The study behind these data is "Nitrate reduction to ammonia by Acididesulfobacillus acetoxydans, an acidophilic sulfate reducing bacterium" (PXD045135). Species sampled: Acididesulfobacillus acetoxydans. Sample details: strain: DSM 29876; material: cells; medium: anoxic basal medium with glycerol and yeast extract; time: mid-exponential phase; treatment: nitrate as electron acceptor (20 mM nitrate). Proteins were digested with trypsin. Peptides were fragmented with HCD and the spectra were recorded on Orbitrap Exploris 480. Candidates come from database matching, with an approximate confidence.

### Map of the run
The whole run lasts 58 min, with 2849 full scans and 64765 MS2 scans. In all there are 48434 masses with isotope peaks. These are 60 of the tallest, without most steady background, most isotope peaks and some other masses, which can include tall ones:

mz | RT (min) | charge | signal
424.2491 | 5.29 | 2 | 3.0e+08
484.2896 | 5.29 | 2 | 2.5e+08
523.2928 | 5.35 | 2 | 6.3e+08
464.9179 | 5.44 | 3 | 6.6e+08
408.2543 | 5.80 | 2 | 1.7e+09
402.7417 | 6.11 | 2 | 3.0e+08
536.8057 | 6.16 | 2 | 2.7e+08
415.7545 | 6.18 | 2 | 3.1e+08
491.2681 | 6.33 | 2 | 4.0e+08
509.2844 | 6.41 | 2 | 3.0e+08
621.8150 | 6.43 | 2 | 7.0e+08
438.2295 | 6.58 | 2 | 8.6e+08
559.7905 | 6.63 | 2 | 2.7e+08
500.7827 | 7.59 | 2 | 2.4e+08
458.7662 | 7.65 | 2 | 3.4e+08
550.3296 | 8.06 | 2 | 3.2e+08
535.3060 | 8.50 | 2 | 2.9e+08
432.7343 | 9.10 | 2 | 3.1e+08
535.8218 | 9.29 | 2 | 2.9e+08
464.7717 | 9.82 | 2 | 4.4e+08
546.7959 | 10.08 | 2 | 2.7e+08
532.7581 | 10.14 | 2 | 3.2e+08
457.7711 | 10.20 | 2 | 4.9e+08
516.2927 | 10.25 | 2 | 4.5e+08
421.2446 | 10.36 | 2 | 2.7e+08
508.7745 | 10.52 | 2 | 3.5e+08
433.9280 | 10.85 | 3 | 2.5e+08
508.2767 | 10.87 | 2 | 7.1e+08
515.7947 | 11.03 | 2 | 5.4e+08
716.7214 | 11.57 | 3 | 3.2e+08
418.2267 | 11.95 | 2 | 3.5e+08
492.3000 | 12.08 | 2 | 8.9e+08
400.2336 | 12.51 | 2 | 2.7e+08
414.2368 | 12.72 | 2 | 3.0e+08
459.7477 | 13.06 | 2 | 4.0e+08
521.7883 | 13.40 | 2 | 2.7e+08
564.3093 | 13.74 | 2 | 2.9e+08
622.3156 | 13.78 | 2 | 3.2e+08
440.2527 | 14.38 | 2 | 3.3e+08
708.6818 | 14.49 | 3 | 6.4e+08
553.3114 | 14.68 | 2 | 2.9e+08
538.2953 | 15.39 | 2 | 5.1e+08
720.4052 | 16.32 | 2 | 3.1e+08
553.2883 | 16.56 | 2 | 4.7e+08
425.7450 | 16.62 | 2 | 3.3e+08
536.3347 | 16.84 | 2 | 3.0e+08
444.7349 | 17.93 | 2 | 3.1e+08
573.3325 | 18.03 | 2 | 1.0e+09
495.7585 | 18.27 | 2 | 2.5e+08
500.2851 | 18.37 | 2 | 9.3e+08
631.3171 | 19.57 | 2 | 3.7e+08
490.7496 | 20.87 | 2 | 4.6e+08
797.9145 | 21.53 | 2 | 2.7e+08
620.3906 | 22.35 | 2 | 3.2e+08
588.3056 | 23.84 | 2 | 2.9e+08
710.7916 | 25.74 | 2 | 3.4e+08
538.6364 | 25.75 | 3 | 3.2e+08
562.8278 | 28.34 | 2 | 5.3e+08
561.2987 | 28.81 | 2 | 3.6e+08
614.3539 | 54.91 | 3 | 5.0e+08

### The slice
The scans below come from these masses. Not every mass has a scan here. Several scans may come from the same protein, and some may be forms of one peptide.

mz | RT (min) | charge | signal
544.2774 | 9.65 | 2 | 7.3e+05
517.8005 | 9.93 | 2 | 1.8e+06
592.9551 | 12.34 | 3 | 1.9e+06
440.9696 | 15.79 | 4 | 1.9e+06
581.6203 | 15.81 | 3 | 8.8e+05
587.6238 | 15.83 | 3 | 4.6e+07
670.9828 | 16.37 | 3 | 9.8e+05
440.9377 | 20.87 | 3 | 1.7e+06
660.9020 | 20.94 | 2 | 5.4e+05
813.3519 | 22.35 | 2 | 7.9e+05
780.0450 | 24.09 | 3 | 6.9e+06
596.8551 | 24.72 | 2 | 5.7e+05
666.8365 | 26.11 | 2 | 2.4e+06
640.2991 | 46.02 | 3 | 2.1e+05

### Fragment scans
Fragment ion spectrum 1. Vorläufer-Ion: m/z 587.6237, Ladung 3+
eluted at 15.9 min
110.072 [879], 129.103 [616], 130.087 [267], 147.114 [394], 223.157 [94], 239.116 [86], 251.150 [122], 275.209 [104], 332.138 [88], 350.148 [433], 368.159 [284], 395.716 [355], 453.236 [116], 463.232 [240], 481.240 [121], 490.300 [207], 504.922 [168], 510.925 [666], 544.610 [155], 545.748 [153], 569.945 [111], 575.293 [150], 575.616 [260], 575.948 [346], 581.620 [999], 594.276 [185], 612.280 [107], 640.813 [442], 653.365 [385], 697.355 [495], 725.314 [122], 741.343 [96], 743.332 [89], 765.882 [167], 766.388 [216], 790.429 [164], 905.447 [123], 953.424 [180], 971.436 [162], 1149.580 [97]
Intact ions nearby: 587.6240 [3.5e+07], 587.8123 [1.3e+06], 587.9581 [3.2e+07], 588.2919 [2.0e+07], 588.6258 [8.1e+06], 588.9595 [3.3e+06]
Putative peptide: ETHLMMLDHYSQKK
How sure: near certain
Other candidates: none found
Peak identities: 147.114: y1; 275.209: y2; 490.300: y4; 653.365: y5; 790.429: y6; 395.716: y6++; 905.447: y7; 1149.580: y9; 575.293: y9++; 640.813: y10++; 697.355: y11++; 765.882: y12++; 510.925: y12+++; 544.610: y13+++; 368.159: b3; 481.240: b4; 612.280: b5; 743.332: b6; 971.436: b8; 129.103: y1-H2O; 130.087: y1-NH3; 350.148: b3-H2O; 463.232: b4-H2O; 594.276: b5-H2O; 725.314: b6-H2O; 953.424: b8-H2O; 545.748: b9-H2O++; 581.620: parent-H2O+++; 223.157: internal-HL-CO; 239.116: internal-TH; 251.150: internal-HL; 110.072: H immonium; 766.388: y12++ iso1

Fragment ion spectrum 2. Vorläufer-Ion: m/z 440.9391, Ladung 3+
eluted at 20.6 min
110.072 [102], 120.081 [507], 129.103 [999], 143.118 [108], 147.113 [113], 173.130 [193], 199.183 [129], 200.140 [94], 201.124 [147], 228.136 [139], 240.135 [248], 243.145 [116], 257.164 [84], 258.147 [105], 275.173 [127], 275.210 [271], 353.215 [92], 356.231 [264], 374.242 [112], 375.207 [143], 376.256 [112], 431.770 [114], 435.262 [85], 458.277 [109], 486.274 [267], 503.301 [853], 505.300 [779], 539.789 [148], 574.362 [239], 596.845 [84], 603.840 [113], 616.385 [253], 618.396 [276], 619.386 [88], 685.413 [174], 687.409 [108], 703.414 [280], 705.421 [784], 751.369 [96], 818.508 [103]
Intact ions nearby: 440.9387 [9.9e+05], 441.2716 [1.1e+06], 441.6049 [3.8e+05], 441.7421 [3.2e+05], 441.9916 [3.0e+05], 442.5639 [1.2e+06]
Putative peptide: KNIFISLTEKK
How sure: near certain
Other candidates: none found
Peak identities: 147.113: y1; 275.210: y2; 505.300: y4; 618.396: y5; 705.421: y6; 353.215: y6++; 818.508: y7; 596.845: y10++; 243.145: b2; 356.231: b3; 503.301: b4; 616.385: b5; 703.414: b6; 129.103: y1-H2O; 687.409: y6-H2O; 486.274: b4-NH3; 685.413: b6-H2O; 435.262: parent-NH3+++; 173.130: internal-IS-CO; 200.140: internal-NI-CO; 201.124: internal-IS; 228.136: internal-NI; 240.135: internal-EK-H2O; 258.147: internal-EK; 375.207: internal-NIF; 120.081: F immonium

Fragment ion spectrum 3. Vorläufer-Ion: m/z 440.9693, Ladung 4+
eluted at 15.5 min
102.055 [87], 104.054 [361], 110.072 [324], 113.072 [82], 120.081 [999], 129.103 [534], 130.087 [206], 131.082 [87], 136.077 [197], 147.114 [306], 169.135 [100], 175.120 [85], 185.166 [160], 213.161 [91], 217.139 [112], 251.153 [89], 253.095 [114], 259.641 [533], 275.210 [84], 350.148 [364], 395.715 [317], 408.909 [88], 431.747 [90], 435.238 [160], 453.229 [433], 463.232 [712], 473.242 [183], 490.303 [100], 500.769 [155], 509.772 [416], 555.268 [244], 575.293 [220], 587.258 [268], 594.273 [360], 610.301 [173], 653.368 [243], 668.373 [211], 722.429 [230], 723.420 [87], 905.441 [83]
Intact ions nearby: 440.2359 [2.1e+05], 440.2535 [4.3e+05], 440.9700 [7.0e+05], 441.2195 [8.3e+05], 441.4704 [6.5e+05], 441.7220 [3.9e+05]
Same neutral mass as scan 1, at another charge and at about the same time. The peaks in common include that scan's y1, y2, y4, y5, y6++, y7 and y9++.
Putative peptide: ETHLMMLDHYSQKK
How sure: near certain
Other candidates: none found
Peak identities: 147.114: y1; 275.210: y2; 490.303: y4; 653.368: y5; 395.715: y6++; 905.441: y7; 453.229: y7++; 509.772: y8++; 575.293: y9++; 129.103: y1-H2O; 130.087: y1-NH3; 500.769: y8-H2O++; 350.148: b3-H2O; 463.232: b4-H2O; 594.273: b5-H2O; 102.055: a1; 251.153: internal-HL; 253.095: internal-DH; 104.054: M immonium; 110.072: H immonium; 136.077: Y immonium

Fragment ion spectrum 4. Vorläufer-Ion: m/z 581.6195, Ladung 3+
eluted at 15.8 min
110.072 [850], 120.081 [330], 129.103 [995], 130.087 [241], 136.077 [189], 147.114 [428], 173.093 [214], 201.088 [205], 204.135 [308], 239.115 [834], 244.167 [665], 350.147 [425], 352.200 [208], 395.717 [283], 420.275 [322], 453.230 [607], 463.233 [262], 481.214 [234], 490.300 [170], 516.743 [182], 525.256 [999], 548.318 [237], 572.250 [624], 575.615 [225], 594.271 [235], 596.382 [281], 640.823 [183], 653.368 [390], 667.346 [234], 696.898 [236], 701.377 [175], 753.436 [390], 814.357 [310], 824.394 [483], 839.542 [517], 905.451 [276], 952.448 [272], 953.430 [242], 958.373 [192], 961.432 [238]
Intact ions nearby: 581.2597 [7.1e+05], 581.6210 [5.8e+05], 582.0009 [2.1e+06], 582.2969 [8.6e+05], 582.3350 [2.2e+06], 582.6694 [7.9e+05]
Putative peptide: (pyro)-ETHLMMLDHYSQKK
How sure: toss-up
Other candidates: none found
Peak identities: 147.114: y1; 490.300: y4; 653.368: y5; 395.717: y6++; 905.451: y7; 453.230: y7++; 350.147: b3; 463.233: b4; 594.271: b5; 953.430: b8; 129.103: y1-H2O; 130.087: y1-NH3; 575.615: parent-H2O+++; 352.200: internal-THL; 110.072: H immonium; 136.077: Y immonium

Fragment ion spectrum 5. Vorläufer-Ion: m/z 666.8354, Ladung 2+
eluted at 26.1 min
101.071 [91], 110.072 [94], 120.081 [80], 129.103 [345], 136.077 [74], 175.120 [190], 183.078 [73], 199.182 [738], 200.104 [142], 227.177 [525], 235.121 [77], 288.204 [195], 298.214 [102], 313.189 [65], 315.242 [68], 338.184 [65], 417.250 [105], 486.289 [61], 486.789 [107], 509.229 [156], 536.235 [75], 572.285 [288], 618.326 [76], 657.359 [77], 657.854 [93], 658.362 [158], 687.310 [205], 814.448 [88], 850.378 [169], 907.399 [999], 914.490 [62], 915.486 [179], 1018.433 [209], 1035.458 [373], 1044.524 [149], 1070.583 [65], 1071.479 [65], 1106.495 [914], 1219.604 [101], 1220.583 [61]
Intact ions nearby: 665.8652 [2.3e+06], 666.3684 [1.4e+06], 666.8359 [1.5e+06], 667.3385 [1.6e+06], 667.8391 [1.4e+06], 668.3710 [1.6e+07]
Putative peptide: LLAQGYDSFYR
How sure: near certain
Other candidates: none found
Peak identities: 175.120: y1; 338.184: y2; 572.285: y4; 687.310: y5; 850.378: y6; 907.399: y7; 1035.458: y8; 1106.495: y9; 227.177: b2; 298.214: b3; 1018.433: y8-NH3; 509.229: y8-H2O++; 199.182: a2; 200.104: internal-AQ; 313.189: internal-LAQ; 101.071: Q immonium; 120.081: F immonium; 136.077: Y immonium

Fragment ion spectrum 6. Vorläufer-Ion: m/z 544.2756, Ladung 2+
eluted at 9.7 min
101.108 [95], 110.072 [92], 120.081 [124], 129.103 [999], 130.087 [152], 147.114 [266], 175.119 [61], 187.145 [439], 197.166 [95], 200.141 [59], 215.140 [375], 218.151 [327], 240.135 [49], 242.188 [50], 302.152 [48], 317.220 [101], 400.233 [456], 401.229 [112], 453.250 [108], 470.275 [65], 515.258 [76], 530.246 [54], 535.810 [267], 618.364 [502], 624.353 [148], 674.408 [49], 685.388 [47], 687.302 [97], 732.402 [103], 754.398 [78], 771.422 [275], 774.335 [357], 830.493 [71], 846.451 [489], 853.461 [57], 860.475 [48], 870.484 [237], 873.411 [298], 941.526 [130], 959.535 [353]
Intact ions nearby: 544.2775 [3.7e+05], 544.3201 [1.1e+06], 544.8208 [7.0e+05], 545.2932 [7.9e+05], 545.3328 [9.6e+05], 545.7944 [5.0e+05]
Putative peptide: TLVSGDDPGAR
How sure: near certain
Other candidates: none found
Peak identities: 175.119: y1; 400.233: y4; 515.258: y5; 687.302: y7; 774.335: y8; 873.411: y9; 215.140: b2; 187.145: a2
Probable second peptide in the scan: KLNNPGFVAK, charge 2, m/z 544.32; its peaks: 147.114: y1; 218.151: y2; 242.188: b2; 317.220: y3; 470.275: b4; 618.364: y6; 624.353: b6; 732.402: y7; 771.422: b7; 846.451: y8; 870.484: b8; 941.526: b9; 959.535: y9

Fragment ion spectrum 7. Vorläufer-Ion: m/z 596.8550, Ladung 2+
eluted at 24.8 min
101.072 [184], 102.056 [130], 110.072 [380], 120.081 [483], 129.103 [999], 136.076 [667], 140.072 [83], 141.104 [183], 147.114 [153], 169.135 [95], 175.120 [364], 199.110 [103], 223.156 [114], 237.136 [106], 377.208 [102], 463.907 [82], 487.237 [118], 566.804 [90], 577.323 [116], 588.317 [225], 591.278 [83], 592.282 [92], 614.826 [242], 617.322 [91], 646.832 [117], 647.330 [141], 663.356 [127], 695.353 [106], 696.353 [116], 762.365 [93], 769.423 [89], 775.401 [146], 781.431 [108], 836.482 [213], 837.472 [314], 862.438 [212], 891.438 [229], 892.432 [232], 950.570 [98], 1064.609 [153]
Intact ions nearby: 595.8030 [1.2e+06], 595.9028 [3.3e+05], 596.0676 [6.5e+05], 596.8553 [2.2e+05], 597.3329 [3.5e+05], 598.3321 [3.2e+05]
Relative to scan 2, the neutral mass is about 128.10 Da lighter. Shared peaks include that scan's y1. Shifted by that mass: that scan's y4 to 377.208 (y3 here), y6 to 577.323 (y5 here).
Putative peptide: KNIFISLTEK
How sure: near certain
Other candidates: none found
Peak identities: 147.114: y1; 377.208: y3; 577.323: y5; 837.472: y7; 950.570: y8; 1064.609: y9; 129.103: y1-H2O; 102.056: E immonium; 120.081: F immonium
Probable second peptide in the scan: HVYSFQYSGTDDLVR, charge 3, m/z 596.29; its peaks: 175.120: y1; 237.136: b2; 487.237: b4; 762.365: b6; 775.401: y7; 862.438: y8

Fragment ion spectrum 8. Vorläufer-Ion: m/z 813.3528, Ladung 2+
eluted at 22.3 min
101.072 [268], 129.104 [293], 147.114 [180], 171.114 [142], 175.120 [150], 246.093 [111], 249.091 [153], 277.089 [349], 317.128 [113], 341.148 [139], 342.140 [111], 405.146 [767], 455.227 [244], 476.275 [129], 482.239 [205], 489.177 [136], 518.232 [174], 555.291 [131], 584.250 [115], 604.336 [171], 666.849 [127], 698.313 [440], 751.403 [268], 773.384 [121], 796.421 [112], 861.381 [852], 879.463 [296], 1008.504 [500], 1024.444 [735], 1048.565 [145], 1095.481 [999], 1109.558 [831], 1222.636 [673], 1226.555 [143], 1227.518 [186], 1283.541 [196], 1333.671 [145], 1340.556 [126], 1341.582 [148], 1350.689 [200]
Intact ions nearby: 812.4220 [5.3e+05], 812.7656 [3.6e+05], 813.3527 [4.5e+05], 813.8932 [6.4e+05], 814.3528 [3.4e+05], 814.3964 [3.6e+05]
Putative peptide: LGDGGMAYYSESGYR
How sure: near certain
Other candidates: none found
Peak identities: 175.120: y1; 482.239: y4; 698.313: y6; 861.381: y7; 1024.444: y8; 1095.481: y9; 1283.541: y11; 1340.556: y12; 171.114: b2; 584.250: b7-H2O; 246.093: internal-GGM; 317.128: internal-GGMA
Probable second peptide in the scan: M(ox)EQLTEQFQETVK, charge 2, m/z 813.89; its peaks: 147.114: y1; 277.089: b2; 405.146: b3; 476.275: y4; 518.232: b4; 604.336: y5; 751.403: y6; 879.463: y7; 1008.504: y8; 1109.558: y9; 1222.636: y10; 1350.689: y11

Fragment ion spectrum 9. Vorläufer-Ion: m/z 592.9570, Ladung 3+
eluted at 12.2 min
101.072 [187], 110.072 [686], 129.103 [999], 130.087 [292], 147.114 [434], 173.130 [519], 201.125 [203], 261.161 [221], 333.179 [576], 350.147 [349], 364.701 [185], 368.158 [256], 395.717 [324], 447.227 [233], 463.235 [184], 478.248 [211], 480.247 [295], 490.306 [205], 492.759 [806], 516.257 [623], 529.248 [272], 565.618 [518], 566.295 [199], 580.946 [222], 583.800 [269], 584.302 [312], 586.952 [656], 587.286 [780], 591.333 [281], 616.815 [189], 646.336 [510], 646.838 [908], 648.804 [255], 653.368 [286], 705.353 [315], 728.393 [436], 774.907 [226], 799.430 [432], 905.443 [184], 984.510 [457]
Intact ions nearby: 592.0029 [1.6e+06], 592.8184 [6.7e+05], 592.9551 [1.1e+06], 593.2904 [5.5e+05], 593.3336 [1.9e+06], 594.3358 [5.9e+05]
Against scan 1, this peptide measures about 16.00 Da heavier. Recurring here: that scan's b3, y1, y4, y5, y6++ and y7. Moved by the same mass, divided by the ion's charge: scan 1's y10++ to 648.804, y11++ to 705.353, y12+++ to 516.257.
Putative peptide: ETHLMM(ox)LDHYSQKK
How sure: toss-up
Other candidates: ETHLM(ox)MLDHYSQKK, toss-up
Peak identities for the first candidate: 147.114: y1; 490.306: y4; 653.368: y5; 395.717: y6++; 905.443: y7; 648.804: y10++; 705.353: y11++; 516.257: y12+++; 368.158: b3; 129.103: y1-H2O; 130.087: y1-NH3; 616.815: y10-CH4SO++; 350.147: b3-H2O; 463.235: b4-H2O; 586.952: parent-H2O+++; 587.286: parent-NH3+++; 101.072: Q immonium; 110.072: H immonium
Probable second peptide in the scan: SIGQAHLTMAR, charge 2, m/z 592.82; its peaks: 201.125: b2; 478.248: y4; 591.333: y5; 728.393: y6; 799.430: y7; 984.510: y9

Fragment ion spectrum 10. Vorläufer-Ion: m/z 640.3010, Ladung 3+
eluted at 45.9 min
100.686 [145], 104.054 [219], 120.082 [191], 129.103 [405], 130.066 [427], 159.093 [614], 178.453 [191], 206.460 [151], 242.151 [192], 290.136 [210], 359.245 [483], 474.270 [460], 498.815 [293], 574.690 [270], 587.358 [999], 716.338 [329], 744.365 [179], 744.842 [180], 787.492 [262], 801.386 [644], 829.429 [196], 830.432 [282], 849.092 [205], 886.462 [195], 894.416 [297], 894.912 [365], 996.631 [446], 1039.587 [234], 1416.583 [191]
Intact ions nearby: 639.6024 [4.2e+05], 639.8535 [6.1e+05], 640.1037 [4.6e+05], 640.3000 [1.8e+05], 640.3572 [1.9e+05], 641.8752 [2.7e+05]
Putative peptide: not identified

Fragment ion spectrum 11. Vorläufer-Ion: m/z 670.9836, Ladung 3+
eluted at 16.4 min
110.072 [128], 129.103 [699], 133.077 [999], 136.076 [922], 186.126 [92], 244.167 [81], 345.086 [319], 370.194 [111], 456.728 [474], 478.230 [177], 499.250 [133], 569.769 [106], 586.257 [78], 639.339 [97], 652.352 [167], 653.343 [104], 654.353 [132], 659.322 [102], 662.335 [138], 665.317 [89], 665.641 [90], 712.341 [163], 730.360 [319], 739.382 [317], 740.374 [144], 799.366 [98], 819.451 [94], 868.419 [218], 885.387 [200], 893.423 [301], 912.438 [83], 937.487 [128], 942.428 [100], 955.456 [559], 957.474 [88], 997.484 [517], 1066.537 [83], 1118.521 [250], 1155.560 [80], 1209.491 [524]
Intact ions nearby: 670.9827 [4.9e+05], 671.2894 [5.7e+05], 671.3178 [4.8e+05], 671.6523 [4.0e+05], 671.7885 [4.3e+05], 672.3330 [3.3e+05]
Putative peptide: KLGDGGMAYYSESGYREK
How sure: near certain
Other candidates: none found
Peak identities: 652.352: y5; 739.382: y6; 370.194: y6++; 868.419: y7; 955.456: y8; 478.230: y8++; 1118.521: y9; 799.366: y14++; 885.387: y16++; 659.322: b7; 730.360: b8; 893.423: b9; 129.103: y1-H2O; 712.341: b8-H2O; 665.317: parent-NH3+++; 136.076: Y immonium

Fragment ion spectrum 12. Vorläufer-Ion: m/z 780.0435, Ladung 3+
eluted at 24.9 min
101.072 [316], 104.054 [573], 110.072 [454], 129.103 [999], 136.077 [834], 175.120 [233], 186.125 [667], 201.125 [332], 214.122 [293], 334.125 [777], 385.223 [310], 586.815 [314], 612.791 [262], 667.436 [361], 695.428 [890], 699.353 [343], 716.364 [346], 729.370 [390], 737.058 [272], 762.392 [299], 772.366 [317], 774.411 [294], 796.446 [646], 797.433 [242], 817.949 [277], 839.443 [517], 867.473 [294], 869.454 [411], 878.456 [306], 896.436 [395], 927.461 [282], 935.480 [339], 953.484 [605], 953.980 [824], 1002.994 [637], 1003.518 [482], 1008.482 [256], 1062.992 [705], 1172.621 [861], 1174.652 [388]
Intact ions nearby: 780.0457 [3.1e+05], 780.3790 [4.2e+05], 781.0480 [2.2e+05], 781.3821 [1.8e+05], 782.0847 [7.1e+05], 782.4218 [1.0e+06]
Putative peptide: M(ox)WVNDYNNLPAHAPFGGYKK
How sure: very likely
Other candidates: none found
Peak identities: 796.446: y7; 867.473: y8; 1172.621: y11; 586.815: y11++; 896.436: y16++; 953.484: y17++; 1002.994: y18++; 334.125: b2; 129.103: y1-H2O; 104.054: M immonium; 110.072: H immonium; 136.077: Y immonium; 953.980: y17++ iso1

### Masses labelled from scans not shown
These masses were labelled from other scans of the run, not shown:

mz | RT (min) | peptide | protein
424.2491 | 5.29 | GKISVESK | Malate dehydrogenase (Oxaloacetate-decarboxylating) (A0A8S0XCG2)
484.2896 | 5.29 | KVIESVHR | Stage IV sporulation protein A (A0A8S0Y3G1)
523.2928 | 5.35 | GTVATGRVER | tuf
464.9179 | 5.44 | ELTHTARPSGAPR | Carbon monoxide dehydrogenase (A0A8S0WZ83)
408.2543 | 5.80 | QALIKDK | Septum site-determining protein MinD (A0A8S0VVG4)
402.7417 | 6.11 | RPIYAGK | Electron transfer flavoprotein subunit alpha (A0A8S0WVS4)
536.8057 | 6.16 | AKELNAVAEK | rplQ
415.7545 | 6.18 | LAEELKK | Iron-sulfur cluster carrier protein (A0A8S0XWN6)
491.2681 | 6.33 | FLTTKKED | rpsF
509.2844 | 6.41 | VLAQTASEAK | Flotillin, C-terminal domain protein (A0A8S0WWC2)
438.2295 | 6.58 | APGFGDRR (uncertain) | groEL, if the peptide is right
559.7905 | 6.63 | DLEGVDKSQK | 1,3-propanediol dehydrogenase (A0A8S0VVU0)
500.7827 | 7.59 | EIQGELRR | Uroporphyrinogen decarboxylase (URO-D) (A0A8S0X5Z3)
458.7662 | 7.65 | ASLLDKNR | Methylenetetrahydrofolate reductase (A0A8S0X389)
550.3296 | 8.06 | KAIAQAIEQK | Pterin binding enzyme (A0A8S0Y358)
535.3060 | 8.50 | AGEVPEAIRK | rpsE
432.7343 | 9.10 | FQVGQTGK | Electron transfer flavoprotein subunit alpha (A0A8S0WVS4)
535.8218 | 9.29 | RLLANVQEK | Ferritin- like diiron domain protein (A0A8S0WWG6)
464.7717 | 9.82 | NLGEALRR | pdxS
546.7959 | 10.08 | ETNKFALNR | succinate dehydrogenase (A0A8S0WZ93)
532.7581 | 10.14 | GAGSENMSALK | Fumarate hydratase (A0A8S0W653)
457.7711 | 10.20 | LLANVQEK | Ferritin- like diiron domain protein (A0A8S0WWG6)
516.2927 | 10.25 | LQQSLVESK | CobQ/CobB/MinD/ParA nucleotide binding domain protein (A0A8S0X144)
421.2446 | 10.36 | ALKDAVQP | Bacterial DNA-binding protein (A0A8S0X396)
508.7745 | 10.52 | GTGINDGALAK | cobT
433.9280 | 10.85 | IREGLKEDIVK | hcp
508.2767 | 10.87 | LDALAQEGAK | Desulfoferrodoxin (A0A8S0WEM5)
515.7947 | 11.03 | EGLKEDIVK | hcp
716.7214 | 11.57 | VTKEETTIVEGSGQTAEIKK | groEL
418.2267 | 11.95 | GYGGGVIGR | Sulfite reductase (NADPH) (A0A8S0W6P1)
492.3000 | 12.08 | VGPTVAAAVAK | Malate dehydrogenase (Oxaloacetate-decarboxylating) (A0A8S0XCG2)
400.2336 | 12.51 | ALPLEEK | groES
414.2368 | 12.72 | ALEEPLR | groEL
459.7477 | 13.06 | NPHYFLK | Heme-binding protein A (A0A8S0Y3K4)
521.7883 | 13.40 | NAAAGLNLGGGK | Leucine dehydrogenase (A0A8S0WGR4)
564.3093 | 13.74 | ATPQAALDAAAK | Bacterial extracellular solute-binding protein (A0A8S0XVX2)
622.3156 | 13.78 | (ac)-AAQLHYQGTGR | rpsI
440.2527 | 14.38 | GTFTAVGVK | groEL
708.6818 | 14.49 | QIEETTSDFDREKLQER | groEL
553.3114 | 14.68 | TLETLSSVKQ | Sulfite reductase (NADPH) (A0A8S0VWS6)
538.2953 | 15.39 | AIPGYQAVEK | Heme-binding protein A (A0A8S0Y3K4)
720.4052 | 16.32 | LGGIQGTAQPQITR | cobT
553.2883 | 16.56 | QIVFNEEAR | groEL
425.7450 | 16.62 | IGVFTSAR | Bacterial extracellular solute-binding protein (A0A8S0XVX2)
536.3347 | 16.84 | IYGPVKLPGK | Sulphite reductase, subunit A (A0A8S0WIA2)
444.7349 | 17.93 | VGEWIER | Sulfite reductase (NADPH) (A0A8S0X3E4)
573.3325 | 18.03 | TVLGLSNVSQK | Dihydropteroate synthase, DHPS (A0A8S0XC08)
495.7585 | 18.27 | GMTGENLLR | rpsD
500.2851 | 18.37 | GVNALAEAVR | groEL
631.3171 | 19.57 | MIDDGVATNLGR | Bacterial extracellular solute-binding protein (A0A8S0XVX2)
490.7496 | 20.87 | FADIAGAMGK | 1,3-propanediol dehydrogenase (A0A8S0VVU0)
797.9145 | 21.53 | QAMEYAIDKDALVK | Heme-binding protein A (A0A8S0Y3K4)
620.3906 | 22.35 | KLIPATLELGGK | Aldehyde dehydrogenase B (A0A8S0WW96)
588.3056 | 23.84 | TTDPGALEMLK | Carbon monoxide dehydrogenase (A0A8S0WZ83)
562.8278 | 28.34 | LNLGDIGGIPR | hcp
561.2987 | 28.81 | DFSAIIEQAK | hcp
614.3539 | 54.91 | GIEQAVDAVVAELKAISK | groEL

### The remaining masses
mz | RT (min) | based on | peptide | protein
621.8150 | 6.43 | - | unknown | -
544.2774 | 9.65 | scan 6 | TLVSGDDPGAR | 3-hydroxyacyl-CoA dehydrogenase, NAD binding domain protein (A0A8S0WYR0)
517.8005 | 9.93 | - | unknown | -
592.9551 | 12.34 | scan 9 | ETHLMM(ox)LDHYSQKK (site uncertain) | Aldehyde dehydrogenase B (A0A8S0WW96)
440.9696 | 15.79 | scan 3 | ETHLMMLDHYSQKK | Aldehyde dehydrogenase B (A0A8S0WW96)
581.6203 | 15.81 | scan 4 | (pyro)-ETHLMMLDHYSQKK (only a guess) | Aldehyde dehydrogenase B (A0A8S0WW96), if the peptide is right
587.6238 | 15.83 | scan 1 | ETHLMMLDHYSQKK | Aldehyde dehydrogenase B (A0A8S0WW96)
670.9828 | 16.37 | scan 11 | KLGDGGMAYYSESGYREK | 3-hydroxyacyl-CoA dehydrogenase, NAD binding domain protein (A0A8S0WYR0)
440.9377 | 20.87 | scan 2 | KNIFISLTEKK | Aldehyde dehydrogenase B (A0A8S0WW96)
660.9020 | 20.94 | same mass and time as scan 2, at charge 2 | KNIFISLTEKK | Aldehyde dehydrogenase B (A0A8S0WW96)
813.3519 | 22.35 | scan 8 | LGDGGMAYYSESGYR | 3-hydroxyacyl-CoA dehydrogenase, NAD binding domain protein (A0A8S0WYR0)
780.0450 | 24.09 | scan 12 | M(ox)WVNDYNNLPAHAPFGGYKK | Aldehyde dehydrogenase B (A0A8S0WW96)
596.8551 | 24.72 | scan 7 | KNIFISLTEK | Aldehyde dehydrogenase B (A0A8S0WW96)
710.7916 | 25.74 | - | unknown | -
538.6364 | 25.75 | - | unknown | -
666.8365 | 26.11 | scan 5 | LLAQGYDSFYR | 3-hydroxyacyl-CoA dehydrogenase, NAD binding domain protein (A0A8S0WYR0)
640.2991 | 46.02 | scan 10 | unknown | -

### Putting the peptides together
- Scans 1, 2, 3, 7, 9 and 12: 4 peptides of Aldehyde dehydrogenase B (DEACI_0771, A0A8S0WW96). These scans cover residues 439-458 and 464-487 of its 491 residues. Scan 4 may belong here too.
- Scans 5, 6, 8 and 11: 4 peptides of 3-hydroxyacyl-CoA dehydrogenase, NAD binding domain protein (DEACI_1576, A0A8S0WYR0). These scans cover residues 349-359 and 430-458 of its 795 residues.